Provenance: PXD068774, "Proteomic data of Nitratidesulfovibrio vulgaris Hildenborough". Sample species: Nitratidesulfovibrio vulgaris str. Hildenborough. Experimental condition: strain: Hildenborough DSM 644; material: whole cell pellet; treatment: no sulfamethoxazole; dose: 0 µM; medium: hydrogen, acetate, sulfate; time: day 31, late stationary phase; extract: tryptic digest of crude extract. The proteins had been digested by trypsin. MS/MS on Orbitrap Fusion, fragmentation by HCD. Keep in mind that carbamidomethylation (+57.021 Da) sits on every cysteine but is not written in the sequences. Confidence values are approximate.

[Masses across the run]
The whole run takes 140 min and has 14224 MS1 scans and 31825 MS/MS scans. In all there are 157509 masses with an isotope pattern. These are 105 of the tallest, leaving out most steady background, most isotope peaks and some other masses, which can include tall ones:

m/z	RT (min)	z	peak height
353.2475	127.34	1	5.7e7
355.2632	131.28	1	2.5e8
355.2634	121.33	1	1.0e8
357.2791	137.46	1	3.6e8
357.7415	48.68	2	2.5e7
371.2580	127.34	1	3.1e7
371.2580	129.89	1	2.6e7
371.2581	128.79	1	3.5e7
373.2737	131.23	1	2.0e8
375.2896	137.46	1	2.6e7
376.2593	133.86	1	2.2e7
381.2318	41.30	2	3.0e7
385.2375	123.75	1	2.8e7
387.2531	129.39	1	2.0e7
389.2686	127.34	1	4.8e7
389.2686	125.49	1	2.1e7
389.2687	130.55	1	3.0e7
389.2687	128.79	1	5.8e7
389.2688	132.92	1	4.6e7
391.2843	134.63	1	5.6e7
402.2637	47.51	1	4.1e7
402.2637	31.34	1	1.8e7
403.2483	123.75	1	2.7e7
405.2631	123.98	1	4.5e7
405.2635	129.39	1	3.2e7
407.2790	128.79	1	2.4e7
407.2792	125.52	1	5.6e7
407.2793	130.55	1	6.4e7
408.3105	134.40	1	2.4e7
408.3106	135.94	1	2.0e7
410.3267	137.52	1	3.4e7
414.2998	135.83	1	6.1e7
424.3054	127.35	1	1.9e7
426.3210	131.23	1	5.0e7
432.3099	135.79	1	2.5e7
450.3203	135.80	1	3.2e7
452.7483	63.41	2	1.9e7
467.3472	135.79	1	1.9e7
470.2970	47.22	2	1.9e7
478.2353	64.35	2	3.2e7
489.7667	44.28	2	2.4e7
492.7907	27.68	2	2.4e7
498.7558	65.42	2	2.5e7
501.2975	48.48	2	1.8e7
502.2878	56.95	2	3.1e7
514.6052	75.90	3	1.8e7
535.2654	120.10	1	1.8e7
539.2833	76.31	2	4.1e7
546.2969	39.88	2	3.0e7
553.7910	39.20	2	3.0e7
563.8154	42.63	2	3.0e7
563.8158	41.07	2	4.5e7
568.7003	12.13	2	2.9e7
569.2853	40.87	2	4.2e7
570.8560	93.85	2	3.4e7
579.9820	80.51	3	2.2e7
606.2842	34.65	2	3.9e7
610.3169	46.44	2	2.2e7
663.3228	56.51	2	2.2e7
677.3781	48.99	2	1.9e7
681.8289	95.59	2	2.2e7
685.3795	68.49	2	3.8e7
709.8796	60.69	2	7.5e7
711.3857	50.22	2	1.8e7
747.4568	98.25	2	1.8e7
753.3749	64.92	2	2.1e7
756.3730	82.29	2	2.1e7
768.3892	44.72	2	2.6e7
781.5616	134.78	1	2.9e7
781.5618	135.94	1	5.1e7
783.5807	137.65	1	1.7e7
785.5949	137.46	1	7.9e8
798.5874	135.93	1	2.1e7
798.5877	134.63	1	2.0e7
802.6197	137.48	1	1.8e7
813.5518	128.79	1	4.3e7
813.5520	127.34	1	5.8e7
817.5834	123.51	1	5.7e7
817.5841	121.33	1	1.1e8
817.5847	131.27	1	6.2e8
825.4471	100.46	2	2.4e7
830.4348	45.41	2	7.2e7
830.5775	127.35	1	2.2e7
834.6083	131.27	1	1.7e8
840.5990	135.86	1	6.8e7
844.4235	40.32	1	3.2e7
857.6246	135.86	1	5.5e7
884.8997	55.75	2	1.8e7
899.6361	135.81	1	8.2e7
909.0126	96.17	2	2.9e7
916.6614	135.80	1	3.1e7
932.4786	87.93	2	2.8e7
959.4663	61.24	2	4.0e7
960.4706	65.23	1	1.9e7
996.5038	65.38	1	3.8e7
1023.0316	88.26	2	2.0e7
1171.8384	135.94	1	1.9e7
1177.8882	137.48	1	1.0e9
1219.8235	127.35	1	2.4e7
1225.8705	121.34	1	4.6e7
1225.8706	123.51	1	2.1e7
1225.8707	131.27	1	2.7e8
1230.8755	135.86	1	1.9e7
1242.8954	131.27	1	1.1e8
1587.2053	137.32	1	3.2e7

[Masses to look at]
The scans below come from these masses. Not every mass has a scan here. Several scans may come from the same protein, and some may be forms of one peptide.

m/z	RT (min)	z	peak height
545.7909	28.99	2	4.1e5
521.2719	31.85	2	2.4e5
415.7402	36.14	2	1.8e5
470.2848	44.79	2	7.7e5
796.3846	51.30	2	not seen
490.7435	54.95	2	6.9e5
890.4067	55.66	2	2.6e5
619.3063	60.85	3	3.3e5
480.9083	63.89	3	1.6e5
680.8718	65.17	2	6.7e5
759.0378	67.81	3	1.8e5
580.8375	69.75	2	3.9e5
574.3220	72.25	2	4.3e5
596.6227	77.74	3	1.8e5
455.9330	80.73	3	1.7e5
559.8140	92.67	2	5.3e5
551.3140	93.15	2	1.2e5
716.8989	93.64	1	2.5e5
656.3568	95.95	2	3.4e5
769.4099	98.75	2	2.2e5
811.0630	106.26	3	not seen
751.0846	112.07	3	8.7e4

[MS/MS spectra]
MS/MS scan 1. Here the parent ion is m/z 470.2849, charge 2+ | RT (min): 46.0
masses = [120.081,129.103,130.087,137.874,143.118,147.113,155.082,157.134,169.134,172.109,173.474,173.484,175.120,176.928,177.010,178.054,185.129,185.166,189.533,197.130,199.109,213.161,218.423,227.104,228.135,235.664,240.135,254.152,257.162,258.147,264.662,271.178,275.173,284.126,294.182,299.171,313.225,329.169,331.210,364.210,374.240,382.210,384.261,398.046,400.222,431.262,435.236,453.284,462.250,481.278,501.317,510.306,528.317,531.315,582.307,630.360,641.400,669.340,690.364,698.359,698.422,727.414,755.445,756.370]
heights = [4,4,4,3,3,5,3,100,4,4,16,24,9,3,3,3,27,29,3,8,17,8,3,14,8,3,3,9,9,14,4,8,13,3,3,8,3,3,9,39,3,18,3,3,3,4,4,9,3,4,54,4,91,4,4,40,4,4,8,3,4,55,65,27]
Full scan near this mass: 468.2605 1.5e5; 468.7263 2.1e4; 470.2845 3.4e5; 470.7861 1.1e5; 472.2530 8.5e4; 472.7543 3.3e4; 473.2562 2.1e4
Peptide call: ALGGLPGVQK
Reliability: confident
From: Oxidoreductase, FAD/iron-sulfur cluster-binding domain protein (DVU_3071, Q726N5)
Fragment assignments: 157.134 = a(2), 528.317 = y(5), 755.445 = y(8), 185.129 = b(2), 382.210 = int(PGVQ), 258.147 = y(2)-NH3, 275.173 = y(2), 254.152 = int(PGV), 257.162 = y(2)-H2O, 228.135 = int(VQ), 299.171 = b(4), 271.178 = a(4), 147.113 = y(1), 264.662 = y(5) 2+, 698.422 = y(7), 129.103 = y(1)-H2O, 130.087 = y(1)-NH3, 431.262 = y(4), 641.400 = y(6), 155.082 = int(PG), 374.240 = y(3)
Probable second peptide in the scan: ALSSFYPR (2+), giving 175.120 = y(1), 435.236 = y(3), 582.307 = y(4), 669.340 = y(5), 756.370 = y(6)

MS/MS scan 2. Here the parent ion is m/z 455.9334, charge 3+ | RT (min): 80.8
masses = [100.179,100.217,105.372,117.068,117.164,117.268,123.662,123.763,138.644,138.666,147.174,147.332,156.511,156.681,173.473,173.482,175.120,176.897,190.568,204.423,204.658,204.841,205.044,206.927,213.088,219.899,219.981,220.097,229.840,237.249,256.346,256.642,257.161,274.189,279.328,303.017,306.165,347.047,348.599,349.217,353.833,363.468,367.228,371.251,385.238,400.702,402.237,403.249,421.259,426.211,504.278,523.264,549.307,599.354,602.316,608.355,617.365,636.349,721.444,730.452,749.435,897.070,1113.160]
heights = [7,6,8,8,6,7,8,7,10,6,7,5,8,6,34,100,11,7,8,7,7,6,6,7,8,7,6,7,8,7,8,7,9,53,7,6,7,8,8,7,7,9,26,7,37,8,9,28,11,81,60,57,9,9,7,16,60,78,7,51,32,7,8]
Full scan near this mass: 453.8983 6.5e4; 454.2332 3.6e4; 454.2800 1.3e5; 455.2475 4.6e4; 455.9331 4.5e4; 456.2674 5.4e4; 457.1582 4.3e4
Peptide call: GRPDPLLLTEVR
Reliability: confident
From: Oxidoreductase, FAD/iron-sulfur cluster-binding domain protein (DVU_3071, Q726N5)
Fragment assignments: 426.211 = b(4), 636.349 = b(6), 617.365 = y(5), 504.278 = y(4), 523.264 = b(5), 274.189 = y(2), 730.452 = y(6), 749.435 = b(7), 608.355 = a(6), 175.120 = y(1), 599.354 = y(5)-H2O, 257.161 = y(2)-NH3, 213.088 = int(PD)

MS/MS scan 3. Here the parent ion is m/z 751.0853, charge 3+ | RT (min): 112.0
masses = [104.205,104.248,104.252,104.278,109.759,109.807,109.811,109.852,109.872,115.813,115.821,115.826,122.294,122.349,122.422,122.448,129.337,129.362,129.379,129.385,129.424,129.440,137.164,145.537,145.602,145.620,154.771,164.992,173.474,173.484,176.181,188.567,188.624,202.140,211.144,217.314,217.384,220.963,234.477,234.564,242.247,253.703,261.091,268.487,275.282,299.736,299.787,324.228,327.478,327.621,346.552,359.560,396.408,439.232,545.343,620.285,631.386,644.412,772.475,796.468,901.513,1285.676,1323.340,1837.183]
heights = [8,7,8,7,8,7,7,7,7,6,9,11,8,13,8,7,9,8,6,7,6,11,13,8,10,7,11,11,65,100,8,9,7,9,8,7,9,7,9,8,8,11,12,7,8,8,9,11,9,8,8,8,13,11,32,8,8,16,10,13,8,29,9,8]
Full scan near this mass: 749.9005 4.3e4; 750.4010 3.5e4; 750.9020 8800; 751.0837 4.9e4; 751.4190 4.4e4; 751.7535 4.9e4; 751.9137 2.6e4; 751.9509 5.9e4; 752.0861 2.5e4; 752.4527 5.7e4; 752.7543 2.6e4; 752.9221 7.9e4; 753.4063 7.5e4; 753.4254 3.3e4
Peptide call: MELPILVVAPDTAEQVSAIVR
Reliability: fairly confident
From: Oxidoreductase, FAD/iron-sulfur cluster-binding domain protein (DVU_3071, Q726N5)
Fragment assignments: 545.343 = y(5), 1285.676 = y(12), 644.412 = y(6), 796.468 = b(7), 261.091 = b(2), 772.475 = y(7), 901.513 = y(8)

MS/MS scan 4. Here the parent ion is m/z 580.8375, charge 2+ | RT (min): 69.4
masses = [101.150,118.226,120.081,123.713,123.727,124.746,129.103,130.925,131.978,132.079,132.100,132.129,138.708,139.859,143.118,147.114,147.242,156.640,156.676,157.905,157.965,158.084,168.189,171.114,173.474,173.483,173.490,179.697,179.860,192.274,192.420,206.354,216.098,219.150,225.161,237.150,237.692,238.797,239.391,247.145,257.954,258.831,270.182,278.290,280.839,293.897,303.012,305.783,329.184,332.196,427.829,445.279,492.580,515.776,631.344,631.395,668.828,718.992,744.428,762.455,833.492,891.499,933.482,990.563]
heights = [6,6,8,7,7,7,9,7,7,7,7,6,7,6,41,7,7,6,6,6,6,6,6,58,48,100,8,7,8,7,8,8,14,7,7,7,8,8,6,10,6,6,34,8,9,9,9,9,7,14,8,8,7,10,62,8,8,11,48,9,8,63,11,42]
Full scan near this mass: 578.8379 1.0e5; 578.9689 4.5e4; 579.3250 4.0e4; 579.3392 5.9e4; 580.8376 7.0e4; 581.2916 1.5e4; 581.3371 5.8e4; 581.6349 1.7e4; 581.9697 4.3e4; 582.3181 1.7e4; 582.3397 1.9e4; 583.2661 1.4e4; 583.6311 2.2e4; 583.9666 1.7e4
Peptide call: AVVFLGELGQK
Reliability: confident
From: Oxidoreductase, FAD/iron-sulfur cluster-binding domain protein (DVU_3071, Q726N5)
Fragment assignments: 891.499 = y(8), 631.344 = y(6), 171.114 = b(2), 744.428 = y(7), 990.563 = y(9), 143.118 = a(2), 270.182 = b(3), 332.196 = y(3), 247.145 = int(VF), 129.103 = y(1)-H2O, 120.081 = Imm-F, 445.279 = y(4), 147.114 = y(1), 219.150 = int(VF-CO)

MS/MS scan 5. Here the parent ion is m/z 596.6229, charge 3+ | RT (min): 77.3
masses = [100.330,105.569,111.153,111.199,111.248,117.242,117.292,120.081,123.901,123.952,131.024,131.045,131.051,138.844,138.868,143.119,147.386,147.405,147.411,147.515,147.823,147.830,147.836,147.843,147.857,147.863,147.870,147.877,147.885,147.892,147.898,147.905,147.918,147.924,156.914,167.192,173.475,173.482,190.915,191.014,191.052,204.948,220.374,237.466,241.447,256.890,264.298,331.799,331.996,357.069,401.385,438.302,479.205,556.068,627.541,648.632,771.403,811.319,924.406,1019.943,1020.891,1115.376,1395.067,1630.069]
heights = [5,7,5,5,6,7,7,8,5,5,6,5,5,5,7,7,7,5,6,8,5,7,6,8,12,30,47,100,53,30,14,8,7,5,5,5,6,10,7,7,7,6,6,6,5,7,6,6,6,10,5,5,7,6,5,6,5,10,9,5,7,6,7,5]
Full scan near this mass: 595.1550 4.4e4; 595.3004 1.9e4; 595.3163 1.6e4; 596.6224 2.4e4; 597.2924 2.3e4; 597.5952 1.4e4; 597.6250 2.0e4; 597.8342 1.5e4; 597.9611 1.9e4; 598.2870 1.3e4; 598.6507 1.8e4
Peptide call: AAGLEVSHVITACGSCR
Reliability: tentative
From: Oxidoreductase, FAD/iron-sulfur cluster-binding domain protein (DVU_3071, Q726N5), if the peptide is right
Fragment assignments: 811.319 = y(7), 924.406 = y(8), 479.205 = y(4)

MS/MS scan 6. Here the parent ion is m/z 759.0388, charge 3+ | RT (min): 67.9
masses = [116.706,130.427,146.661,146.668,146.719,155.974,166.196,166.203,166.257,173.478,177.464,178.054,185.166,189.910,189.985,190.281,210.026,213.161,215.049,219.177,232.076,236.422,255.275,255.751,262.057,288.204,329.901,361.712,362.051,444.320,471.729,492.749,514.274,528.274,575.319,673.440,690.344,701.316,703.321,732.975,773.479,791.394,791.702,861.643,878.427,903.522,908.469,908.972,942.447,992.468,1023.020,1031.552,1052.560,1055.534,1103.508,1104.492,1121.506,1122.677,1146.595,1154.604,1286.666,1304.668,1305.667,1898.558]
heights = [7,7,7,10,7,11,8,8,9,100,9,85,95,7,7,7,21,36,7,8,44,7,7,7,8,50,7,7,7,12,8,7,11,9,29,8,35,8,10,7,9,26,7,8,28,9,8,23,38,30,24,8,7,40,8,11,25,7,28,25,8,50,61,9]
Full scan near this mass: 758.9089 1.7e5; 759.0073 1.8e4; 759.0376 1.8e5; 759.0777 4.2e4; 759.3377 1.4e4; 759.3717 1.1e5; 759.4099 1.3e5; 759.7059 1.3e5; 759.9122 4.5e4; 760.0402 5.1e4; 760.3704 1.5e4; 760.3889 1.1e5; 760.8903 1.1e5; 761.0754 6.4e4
Peptide call: ACIDSRPAALVENSTDATDLR
Reliability: confident
From: Oxidoreductase, FAD/iron-sulfur cluster-binding domain protein (DVU_3071, Q726N5)
Fragment assignments: 288.204 = y(2), 232.076 = b(2), 1055.534 = b(10), 942.447 = b(9), 690.344 = y(6), 992.468 = y(9), 575.319 = y(5), 878.427 = y(8), 791.394 = y(7), 1154.604 = b(11), 1121.506 = y(10), 1104.492 = y(10)-NH3, 703.321 = b(6), 528.274 = b(10) 2+, 1103.508 = y(10)-H2O, 908.469 = y(17) 2+, 471.729 = b(9) 2+

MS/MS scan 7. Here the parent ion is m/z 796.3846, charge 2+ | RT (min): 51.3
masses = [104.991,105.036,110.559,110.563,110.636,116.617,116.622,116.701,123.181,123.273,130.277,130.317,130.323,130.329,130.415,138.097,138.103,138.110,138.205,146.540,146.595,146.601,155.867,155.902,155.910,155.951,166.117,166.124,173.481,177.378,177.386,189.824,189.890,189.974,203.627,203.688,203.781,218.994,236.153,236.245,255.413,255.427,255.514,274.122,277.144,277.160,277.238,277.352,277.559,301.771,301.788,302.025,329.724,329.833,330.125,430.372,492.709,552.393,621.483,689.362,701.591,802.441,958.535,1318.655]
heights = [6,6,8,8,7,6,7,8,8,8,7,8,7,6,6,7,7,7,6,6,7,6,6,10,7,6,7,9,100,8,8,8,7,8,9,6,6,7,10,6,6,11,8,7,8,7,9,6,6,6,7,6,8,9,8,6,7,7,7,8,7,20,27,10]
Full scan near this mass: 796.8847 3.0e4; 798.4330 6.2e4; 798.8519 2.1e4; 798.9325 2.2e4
Peptide call: LCCEAGVITNDAIR
Reliability: fairly confident
From: Oxidoreductase, FAD/iron-sulfur cluster-binding domain protein (DVU_3071, Q726N5)
Fragment assignments: 958.535 = y(9), 802.441 = y(7), 1318.655 = y(12), 689.362 = y(6), 274.122 = b(2)

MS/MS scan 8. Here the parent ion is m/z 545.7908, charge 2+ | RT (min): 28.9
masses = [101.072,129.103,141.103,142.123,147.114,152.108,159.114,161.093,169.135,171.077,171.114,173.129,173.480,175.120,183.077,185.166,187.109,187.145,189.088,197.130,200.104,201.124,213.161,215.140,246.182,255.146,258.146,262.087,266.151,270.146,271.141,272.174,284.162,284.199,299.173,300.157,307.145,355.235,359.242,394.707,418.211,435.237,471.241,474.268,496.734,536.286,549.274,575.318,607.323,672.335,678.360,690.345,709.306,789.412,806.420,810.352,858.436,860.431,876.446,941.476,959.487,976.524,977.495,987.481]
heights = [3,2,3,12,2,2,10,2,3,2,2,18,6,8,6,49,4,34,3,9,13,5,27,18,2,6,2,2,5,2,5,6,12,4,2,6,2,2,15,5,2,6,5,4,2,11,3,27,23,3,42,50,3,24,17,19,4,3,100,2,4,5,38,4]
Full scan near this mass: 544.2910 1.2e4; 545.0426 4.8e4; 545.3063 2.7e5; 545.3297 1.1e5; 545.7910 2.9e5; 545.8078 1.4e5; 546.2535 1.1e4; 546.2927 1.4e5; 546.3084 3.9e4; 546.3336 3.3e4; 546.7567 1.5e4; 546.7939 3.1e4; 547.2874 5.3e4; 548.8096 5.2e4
Peptide call: ITSVDTDALR
Reliability: confident
From: Oxidoreductase, FAD/iron-sulfur cluster-binding domain protein (DVU_3071, Q726N5)
Fragment assignments: 876.446 = y(8), 690.345 = y(6), 977.495 = y(9), 187.145 = a(2), 575.318 = y(5), 789.412 = y(7), 215.140 = b(2), 359.242 = y(3), 284.162 = b(3)-H2O, 159.114 = int(SV-CO), 197.130 = b(2)-H2O, 175.120 = y(1), 300.157 = int(DAL), 187.109 = int(SV), 858.436 = y(8)-H2O, 959.487 = y(9)-H2O, 474.268 = y(4), 189.088 = int(TS), 672.335 = y(6)-H2O, 161.093 = int(TS-CO), 171.077 = int(TS-H2O)
Probable second peptide in the scan: LVAQAATYPR (2+), giving 213.161 = b(2), 272.174 = y(2), 284.199 = b(3), 435.237 = y(3), 536.286 = y(4), 607.323 = y(5), 678.360 = y(6), 806.420 = y(7), 976.524 = y(9)

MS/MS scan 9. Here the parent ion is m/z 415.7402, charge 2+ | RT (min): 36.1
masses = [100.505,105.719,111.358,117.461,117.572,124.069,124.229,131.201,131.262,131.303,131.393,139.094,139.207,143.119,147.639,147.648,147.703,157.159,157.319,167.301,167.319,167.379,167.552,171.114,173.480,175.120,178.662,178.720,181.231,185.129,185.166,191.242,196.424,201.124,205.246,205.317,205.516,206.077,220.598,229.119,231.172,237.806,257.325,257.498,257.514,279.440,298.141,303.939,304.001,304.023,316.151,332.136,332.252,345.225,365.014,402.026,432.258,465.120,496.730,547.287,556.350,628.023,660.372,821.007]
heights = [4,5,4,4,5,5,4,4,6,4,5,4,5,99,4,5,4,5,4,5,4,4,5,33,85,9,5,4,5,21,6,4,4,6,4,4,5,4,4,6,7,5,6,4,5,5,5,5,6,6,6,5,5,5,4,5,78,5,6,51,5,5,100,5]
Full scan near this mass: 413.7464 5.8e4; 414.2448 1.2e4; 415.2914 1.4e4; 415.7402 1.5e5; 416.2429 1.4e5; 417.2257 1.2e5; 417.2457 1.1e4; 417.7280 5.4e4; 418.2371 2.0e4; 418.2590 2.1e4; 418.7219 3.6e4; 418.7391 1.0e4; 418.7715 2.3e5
Peptide call: AVLDSLGR
Reliability: fairly confident
From: Oxidoreductase, FAD/iron-sulfur cluster-binding domain protein (DVU_3071, Q726N5)
Fragment assignments: 660.372 = y(6), 143.119 = a(2), 432.258 = y(4), 547.287 = y(5), 171.114 = b(2), 175.120 = y(1), 201.124 = int(SL), 229.119 = int(LD), 316.151 = int(LDS), 298.141 = int(LDS-H2O), 345.225 = y(3)

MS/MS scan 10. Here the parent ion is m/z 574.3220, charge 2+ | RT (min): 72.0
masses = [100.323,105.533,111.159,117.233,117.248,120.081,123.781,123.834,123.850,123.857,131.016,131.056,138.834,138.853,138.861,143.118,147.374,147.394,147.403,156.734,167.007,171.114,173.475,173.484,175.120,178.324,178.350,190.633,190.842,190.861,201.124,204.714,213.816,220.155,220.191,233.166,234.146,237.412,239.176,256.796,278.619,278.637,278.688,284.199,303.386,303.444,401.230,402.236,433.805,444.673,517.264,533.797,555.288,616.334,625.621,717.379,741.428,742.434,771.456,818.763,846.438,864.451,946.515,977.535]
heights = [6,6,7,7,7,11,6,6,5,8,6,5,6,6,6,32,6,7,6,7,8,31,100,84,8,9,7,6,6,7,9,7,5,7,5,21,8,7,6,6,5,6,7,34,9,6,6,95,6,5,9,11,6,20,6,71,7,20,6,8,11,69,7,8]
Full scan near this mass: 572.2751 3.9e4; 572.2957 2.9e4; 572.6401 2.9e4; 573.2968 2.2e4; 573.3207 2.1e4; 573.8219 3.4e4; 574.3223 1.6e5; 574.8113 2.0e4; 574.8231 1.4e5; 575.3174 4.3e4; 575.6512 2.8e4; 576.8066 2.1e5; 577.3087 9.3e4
Peptide call: GLLFTVDPASK
Reliability: confident
From: Oxidoreductase, FAD/iron-sulfur cluster-binding domain protein (DVU_3071, Q726N5)
Fragment assignments: 402.236 = y(4), 717.379 = y(7), 864.451 = y(8), 284.199 = b(3), 143.118 = a(2), 171.114 = b(2), 616.334 = y(6), 120.081 = Imm-F, 846.438 = y(8)-H2O, 517.264 = y(5), 201.124 = int(TV), 234.146 = y(2), 977.535 = y(9)

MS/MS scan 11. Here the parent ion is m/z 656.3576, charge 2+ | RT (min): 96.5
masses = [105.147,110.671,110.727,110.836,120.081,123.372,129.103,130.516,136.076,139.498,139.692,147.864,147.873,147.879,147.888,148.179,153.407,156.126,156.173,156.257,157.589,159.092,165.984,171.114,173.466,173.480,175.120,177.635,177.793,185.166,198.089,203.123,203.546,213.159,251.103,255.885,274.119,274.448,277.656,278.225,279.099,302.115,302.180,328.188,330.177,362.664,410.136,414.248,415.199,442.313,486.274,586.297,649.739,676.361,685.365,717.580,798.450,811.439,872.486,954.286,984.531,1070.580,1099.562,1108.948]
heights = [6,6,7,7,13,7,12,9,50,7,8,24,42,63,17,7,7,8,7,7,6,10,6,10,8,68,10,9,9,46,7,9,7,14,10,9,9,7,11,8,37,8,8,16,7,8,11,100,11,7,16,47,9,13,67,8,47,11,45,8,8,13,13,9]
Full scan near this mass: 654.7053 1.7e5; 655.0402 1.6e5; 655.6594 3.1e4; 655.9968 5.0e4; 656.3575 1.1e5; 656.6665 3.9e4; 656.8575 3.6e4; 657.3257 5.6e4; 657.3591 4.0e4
Peptide call: VLDWLVGDPAAR
Reliability: confident
From: Oxidoreductase, FAD/iron-sulfur cluster-binding domain protein (DVU_3071, Q726N5)
Fragment assignments: 414.248 = y(4), 685.365 = y(7), 586.297 = y(6), 798.450 = y(8), 185.166 = a(2), 328.188 = b(3), 213.159 = b(2), 1099.562 = y(10), 415.199 = int(LDW), 175.120 = y(1), 159.092 = Imm-W, 984.531 = y(9)

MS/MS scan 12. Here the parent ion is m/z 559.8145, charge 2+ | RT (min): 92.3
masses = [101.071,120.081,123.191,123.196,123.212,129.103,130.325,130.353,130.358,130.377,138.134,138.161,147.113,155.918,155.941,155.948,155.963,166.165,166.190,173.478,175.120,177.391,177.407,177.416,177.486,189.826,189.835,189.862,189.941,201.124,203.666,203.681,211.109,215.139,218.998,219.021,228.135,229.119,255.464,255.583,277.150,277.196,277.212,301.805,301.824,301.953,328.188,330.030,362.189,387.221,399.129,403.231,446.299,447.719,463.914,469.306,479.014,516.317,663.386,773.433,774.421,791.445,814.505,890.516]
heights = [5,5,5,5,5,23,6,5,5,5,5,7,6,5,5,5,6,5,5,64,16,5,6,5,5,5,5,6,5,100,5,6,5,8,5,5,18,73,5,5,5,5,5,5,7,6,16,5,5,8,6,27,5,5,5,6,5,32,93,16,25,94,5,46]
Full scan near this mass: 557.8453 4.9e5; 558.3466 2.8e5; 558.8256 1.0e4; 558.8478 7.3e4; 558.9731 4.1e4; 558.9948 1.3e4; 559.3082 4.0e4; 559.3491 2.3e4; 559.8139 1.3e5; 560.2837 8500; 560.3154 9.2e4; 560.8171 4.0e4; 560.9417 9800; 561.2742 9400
Peptide call: DLVQFLVER
Reliability: confident
From: Oxidoreductase, FAD/iron-sulfur cluster-binding domain protein (DVU_3071, Q726N5)
Fragment assignments: 201.124 = a(2), 791.445 = y(6), 663.386 = y(5), 229.119 = b(2), 890.516 = y(7), 516.317 = y(4), 403.231 = y(3), 774.421 = y(6)-NH3, 228.135 = int(VQ), 773.433 = y(6)-H2O, 175.120 = y(1), 328.188 = b(3), 387.221 = y(6)-H2O 2+, 211.109 = b(2)-H2O, 101.071 = Imm-Q, 120.081 = Imm-F

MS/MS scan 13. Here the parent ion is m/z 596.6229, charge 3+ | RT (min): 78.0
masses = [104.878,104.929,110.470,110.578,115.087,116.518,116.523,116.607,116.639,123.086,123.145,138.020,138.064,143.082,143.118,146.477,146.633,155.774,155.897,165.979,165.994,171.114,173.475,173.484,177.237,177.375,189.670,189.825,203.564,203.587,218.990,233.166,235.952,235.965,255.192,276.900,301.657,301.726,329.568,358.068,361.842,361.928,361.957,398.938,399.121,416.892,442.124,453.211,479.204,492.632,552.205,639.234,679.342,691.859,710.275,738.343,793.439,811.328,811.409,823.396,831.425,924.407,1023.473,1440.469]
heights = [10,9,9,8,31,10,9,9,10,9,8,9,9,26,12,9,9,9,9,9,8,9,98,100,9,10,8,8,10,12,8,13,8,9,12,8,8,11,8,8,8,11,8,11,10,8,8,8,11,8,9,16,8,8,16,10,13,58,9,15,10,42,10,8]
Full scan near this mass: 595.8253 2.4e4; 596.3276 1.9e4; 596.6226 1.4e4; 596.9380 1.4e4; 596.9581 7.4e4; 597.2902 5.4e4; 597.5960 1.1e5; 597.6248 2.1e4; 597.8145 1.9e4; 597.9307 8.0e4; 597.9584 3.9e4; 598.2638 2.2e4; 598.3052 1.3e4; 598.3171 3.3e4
Peptide call: AAGLEVSHVITACGSCR
Reliability: confident
From: Oxidoreductase, FAD/iron-sulfur cluster-binding domain protein (DVU_3071, Q726N5)
Fragment assignments: 811.328 = y(7), 924.407 = y(8), 115.087 = a(2), 143.082 = b(2), 639.234 = y(5), 710.275 = y(6), 823.396 = y(15) 2+, 479.204 = y(4), 1023.473 = y(9), 738.343 = y(13) 2+, 453.211 = int(EVSH)

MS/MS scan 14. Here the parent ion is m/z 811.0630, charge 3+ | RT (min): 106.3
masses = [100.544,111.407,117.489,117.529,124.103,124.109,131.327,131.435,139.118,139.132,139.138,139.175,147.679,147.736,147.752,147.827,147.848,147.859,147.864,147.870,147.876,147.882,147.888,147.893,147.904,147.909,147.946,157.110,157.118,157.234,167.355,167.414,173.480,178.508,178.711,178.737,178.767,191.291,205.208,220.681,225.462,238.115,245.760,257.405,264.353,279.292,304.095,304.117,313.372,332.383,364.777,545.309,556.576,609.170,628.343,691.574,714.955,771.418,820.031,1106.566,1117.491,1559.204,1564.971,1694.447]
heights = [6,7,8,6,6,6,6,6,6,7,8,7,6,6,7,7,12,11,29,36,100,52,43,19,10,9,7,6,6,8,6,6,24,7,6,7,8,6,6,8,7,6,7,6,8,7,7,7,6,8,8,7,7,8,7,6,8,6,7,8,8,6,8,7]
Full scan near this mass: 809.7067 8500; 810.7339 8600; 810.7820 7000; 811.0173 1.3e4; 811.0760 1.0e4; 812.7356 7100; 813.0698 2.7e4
Peptide call: MDNPLFAGPGPEVGYNNLAEAVR
Reliability: tentative
From: Oxidoreductase, FAD/iron-sulfur cluster-binding domain protein (DVU_3071, Q726N5), if the peptide is right
Fragment assignments: 1106.566 = y(10), 545.309 = y(5), 157.110 = y(1)-H2O

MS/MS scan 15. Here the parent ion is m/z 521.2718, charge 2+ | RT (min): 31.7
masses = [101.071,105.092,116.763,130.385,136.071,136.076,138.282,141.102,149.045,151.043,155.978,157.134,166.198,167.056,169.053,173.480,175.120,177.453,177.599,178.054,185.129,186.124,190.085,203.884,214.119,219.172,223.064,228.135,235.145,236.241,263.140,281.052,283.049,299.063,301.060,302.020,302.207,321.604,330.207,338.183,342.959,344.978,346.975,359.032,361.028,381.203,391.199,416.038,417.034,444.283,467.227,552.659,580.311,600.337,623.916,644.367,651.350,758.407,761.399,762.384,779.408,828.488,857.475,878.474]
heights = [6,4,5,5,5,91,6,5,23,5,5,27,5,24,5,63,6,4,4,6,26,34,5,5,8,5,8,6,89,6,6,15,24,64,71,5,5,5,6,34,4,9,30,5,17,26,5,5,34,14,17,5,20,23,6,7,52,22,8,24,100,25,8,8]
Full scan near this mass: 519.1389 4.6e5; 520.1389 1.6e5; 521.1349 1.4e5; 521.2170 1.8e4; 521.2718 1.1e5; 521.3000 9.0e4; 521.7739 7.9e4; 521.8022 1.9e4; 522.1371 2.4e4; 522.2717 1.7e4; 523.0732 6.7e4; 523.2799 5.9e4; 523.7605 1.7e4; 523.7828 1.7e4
Peptide call: YVQAIEYR
Reliability: confident
From: Oxidoreductase, FAD/iron-sulfur cluster-binding domain protein (DVU_3071, Q726N5)
Fragment assignments: 779.408 = y(6), 136.076 = Imm-Y, 235.145 = a(2), 651.350 = y(5), 338.183 = y(2), 157.134 = int(AI-CO), 185.129 = int(AI), 381.203 = y(6)-H2O 2+, 762.384 = y(6)-NH3, 580.311 = y(4), 467.227 = y(3), 761.399 = y(6)-H2O, 878.474 = y(7), 228.135 = int(VQ), 263.140 = b(2), 175.120 = y(1), 101.071 = Imm-Q, 391.199 = b(3)

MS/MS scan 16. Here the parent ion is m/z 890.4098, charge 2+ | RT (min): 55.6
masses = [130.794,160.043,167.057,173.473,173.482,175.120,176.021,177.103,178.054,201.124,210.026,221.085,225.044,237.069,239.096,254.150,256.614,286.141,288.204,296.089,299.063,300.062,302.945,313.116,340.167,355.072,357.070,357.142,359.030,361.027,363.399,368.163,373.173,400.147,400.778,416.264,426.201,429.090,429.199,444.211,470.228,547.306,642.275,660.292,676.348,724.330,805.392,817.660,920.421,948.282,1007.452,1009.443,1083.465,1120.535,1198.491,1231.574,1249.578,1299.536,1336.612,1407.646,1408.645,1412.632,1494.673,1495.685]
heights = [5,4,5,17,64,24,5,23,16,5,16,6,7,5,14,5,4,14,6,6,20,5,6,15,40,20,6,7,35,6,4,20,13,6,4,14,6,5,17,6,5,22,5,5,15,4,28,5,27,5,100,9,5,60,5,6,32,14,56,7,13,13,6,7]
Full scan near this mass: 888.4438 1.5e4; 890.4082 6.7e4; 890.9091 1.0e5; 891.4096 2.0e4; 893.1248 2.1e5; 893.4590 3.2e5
Peptide call: GDISASELSDEEMQIR
Reliability: confident
From: Oxidoreductase, FAD/iron-sulfur cluster-binding domain protein (DVU_3071, Q726N5)
Fragment assignments: 1007.452 = y(8), 1120.535 = y(9), 1336.612 = y(11), 1249.578 = y(10), 805.392 = y(6), 920.421 = y(7), 175.120 = y(1), 547.306 = y(4), 676.348 = y(5), 416.264 = y(3), 286.141 = b(3), 373.173 = b(4), 1407.646 = y(12), 1495.685 = y(13) M+1, 288.204 = y(2), 444.211 = b(5), 1494.673 = y(13), 426.201 = b(5)-H2O, 1231.574 = y(10)-H2O, 660.292 = b(7), 201.124 = int(IS), 642.275 = b(7)-H2O

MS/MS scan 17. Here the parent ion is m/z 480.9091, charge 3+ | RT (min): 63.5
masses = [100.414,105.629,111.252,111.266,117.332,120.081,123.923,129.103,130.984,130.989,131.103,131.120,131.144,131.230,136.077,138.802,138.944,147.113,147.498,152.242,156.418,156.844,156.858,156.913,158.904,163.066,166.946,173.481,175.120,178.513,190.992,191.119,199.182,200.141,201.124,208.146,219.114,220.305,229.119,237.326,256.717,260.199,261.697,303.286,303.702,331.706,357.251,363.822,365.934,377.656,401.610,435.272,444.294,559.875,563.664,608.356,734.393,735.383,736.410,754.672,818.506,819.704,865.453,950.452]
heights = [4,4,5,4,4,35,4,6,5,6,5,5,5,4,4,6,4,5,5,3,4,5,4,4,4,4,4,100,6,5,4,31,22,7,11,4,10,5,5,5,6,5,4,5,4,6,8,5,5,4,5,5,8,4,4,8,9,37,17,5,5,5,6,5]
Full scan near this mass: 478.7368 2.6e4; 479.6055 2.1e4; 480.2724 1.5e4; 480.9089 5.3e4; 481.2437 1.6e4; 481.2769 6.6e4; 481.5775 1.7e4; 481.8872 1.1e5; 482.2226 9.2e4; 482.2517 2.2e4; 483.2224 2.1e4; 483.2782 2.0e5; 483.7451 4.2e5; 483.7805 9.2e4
Peptide call: AFVEEEGAGGHPIK
Reliability: confident
From: Oxidoreductase, FAD/iron-sulfur cluster-binding domain protein (DVU_3071, Q726N5)
Fragment assignments: 120.081 = Imm-F, 191.119 = a(2), 736.410 = y(8), 219.114 = b(2), 608.356 = y(6), 357.251 = y(3), 865.453 = y(9), 129.103 = y(1)-H2O, 147.113 = y(1), 260.199 = y(2)

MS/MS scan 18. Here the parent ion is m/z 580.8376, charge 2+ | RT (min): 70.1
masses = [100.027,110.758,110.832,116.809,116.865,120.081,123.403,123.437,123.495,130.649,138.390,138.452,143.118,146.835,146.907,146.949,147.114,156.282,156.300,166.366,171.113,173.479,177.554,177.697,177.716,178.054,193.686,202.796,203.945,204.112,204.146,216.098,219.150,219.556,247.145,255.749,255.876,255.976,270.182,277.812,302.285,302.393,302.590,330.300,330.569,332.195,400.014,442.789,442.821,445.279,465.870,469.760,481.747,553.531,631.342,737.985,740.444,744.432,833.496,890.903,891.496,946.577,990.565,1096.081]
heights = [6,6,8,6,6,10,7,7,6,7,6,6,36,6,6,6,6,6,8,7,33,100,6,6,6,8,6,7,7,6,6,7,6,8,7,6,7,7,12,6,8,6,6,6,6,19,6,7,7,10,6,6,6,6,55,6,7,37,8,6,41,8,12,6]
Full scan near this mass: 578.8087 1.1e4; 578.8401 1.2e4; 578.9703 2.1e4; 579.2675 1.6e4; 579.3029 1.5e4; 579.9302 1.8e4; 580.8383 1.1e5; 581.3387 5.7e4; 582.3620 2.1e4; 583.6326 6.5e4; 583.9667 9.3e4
Same precursor as scan 4. Shared peaks include that scan's b(3), y(1), y(3), y(4), y(6), y(7), y(8) and y(9).
Peptide call: AVVFLGELGQK
Reliability: confident
From: Oxidoreductase, FAD/iron-sulfur cluster-binding domain protein (DVU_3071, Q726N5)
Fragment assignments: 631.342 = y(6), 891.496 = y(8), 744.432 = y(7), 143.118 = a(2), 171.113 = b(2), 332.195 = y(3), 990.565 = y(9), 270.182 = b(3), 120.081 = Imm-F, 445.279 = y(4), 147.114 = y(1)

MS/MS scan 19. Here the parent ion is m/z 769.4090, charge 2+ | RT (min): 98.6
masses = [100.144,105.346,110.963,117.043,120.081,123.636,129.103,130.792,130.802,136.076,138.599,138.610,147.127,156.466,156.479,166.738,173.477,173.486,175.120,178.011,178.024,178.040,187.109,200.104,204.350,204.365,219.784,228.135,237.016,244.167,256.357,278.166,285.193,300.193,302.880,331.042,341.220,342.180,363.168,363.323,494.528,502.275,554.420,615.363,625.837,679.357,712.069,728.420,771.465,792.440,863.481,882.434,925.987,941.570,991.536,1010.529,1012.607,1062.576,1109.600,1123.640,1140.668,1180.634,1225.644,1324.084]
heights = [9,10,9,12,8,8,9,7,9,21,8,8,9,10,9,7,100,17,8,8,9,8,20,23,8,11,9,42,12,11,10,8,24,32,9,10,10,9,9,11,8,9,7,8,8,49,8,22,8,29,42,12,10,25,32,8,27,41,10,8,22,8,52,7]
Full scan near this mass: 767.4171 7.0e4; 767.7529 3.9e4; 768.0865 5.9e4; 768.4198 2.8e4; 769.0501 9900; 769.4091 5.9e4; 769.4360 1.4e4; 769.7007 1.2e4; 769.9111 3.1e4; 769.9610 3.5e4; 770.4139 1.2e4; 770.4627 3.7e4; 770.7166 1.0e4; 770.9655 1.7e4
Peptide call: AAGIYAQALGAFTGAR
Reliability: confident
From: Oxidoreductase, FAD/iron-sulfur cluster-binding domain protein (DVU_3071, Q726N5)
Fragment assignments: 1225.644 = y(12), 679.357 = y(7), 863.481 = y(9), 1062.576 = y(11), 991.536 = y(10), 792.440 = y(8), 200.104 = b(3), 136.076 = Imm-Y, 363.168 = int(YAQ), 120.081 = Imm-F, 175.120 = y(1)
Probable second peptide in the scan: SVLVQAGILSVDLPK (2+), giving 187.109 = b(2), 244.167 = y(2), 300.193 = b(3), 771.465 = y(7), 941.570 = y(9), 1012.607 = y(10), 1140.668 = y(11)

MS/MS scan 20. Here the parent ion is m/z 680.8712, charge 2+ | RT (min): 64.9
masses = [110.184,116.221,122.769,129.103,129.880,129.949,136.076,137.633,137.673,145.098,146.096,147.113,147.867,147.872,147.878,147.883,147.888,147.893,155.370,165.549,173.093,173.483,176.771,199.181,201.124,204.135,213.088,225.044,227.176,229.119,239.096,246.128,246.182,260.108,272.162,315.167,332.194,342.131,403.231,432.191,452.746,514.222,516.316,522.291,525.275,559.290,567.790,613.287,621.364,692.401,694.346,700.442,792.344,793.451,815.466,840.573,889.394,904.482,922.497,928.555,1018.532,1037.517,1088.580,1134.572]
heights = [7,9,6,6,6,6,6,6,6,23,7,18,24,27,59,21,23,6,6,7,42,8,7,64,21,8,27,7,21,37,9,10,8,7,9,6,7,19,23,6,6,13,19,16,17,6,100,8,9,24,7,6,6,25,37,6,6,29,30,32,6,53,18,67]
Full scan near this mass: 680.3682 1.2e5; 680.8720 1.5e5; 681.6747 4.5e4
Peptide call: ILPDETAVFEVK
Reliability: confident
From: Oxidoreductase, FAD/iron-sulfur cluster-binding domain protein (DVU_3071, Q726N5)
Fragment assignments: 567.790 = y(10) 2+, 1134.572 = y(10), 199.181 = a(2), 1037.517 = y(9), 173.093 = int(TA), 229.119 = int(EV), 922.497 = y(8), 904.482 = y(8)-H2O, 213.088 = int(PD), 793.451 = y(7), 692.401 = y(6), 145.098 = int(TA-CO), 201.124 = int(EV-CO), 227.176 = b(2), 342.131 = int(PDE), 147.113 = y(1), 522.291 = y(4), 621.364 = y(5), 272.162 = int(TAV), 246.182 = y(2), 613.287 = int(PDETAV), 129.103 = y(1)-H2O, 452.746 = y(8)-H2O 2+

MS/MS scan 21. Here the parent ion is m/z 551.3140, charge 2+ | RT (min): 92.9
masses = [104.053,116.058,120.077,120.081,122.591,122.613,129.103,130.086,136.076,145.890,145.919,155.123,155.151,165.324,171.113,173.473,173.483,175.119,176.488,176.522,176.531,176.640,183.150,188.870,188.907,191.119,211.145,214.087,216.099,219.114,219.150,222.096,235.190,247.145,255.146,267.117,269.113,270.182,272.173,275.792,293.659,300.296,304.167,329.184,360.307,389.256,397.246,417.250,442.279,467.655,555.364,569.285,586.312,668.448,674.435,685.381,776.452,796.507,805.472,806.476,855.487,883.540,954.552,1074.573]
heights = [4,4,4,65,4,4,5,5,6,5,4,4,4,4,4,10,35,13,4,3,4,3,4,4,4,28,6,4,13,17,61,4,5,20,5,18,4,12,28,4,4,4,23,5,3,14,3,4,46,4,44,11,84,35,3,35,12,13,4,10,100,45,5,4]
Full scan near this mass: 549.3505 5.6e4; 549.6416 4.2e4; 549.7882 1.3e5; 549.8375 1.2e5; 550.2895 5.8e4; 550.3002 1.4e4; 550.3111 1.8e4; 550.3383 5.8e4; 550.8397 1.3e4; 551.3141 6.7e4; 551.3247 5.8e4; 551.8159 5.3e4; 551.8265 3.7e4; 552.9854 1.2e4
Peptide call: FVGLVPAGWR
Reliability: confident
From: Oxidoreductase, FAD/iron-sulfur cluster-binding domain protein (DVU_3071, Q726N5)
Fragment assignments: 855.487 = y(8), 586.312 = y(5), 120.081 = Imm-F, 219.150 = a(2), 685.381 = y(6), 304.167 = b(3), 247.145 = b(2), 389.256 = a(4), 175.119 = y(1), 270.182 = int(VGL), 569.285 = y(5)-NH3, 954.552 = y(9), 293.659 = y(5) 2+, 171.113 = int(GL), 417.250 = b(4)
Probable second peptide in the scan: AFSQLLGIPR (2+), giving 219.114 = b(2), 272.173 = y(2), 442.279 = y(4), 555.364 = y(5), 668.448 = y(6), 796.507 = y(7), 883.540 = y(8)

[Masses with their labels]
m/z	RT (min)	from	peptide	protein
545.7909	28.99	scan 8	ITSVDTDALR	Oxidoreductase, FAD/iron-sulfur cluster-binding domain protein (Q726N5)
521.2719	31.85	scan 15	YVQAIEYR	Oxidoreductase, FAD/iron-sulfur cluster-binding domain protein (Q726N5)
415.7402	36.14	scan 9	AVLDSLGR	Oxidoreductase, FAD/iron-sulfur cluster-binding domain protein (Q726N5)
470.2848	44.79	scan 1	ALGGLPGVQK	Oxidoreductase, FAD/iron-sulfur cluster-binding domain protein (Q726N5)
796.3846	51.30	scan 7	LCCEAGVITNDAIR	Oxidoreductase, FAD/iron-sulfur cluster-binding domain protein (Q726N5)
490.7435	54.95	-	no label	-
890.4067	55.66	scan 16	GDISASELSDEEMQIR	Oxidoreductase, FAD/iron-sulfur cluster-binding domain protein (Q726N5)
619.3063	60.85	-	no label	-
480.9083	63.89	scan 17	AFVEEEGAGGHPIK	Oxidoreductase, FAD/iron-sulfur cluster-binding domain protein (Q726N5)
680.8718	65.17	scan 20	ILPDETAVFEVK	Oxidoreductase, FAD/iron-sulfur cluster-binding domain protein (Q726N5)
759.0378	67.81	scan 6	ACIDSRPAALVENSTDATDLR	Oxidoreductase, FAD/iron-sulfur cluster-binding domain protein (Q726N5)
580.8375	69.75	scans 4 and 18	AVVFLGELGQK	Oxidoreductase, FAD/iron-sulfur cluster-binding domain protein (Q726N5)
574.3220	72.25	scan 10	GLLFTVDPASK	Oxidoreductase, FAD/iron-sulfur cluster-binding domain protein (Q726N5)
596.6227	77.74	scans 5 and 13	AAGLEVSHVITACGSCR	Oxidoreductase, FAD/iron-sulfur cluster-binding domain protein (Q726N5)
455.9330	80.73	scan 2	GRPDPLLLTEVR	Oxidoreductase, FAD/iron-sulfur cluster-binding domain protein (Q726N5)
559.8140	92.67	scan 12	DLVQFLVER	Oxidoreductase, FAD/iron-sulfur cluster-binding domain protein (Q726N5)
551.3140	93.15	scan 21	FVGLVPAGWR	Oxidoreductase, FAD/iron-sulfur cluster-binding domain protein (Q726N5)
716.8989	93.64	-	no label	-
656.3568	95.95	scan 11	VLDWLVGDPAAR	Oxidoreductase, FAD/iron-sulfur cluster-binding domain protein (Q726N5)
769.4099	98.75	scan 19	AAGIYAQALGAFTGAR	Oxidoreductase, FAD/iron-sulfur cluster-binding domain protein (Q726N5)
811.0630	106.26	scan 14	MDNPLFAGPGPEVGYNNLAEAVR (uncertain)	Oxidoreductase, FAD/iron-sulfur cluster-binding domain protein (Q726N5), if the peptide is right
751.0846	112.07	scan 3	MELPILVVAPDTAEQVSAIVR	Oxidoreductase, FAD/iron-sulfur cluster-binding domain protein (Q726N5)

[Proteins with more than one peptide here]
- Scans 1, 2, 3, 4, 6, 7, 8, 9, 10, 11, 12, 13, 15, 16, 17, 18, 19, 20 and 21: 18 peptides of Oxidoreductase, FAD/iron-sulfur cluster-binding domain protein (DVU_3071, Q726N5). These scans cover residues 114-155, 195-218, 224-234, 287-298, 328-337, 406-413, 552-578, 773-784, 815-828, 831-842, 860-869, 985-1001, 1021-1029, 1059-1074 and 1167-1174 of its 1187 residues. Scans 5 and 14 may belong here too.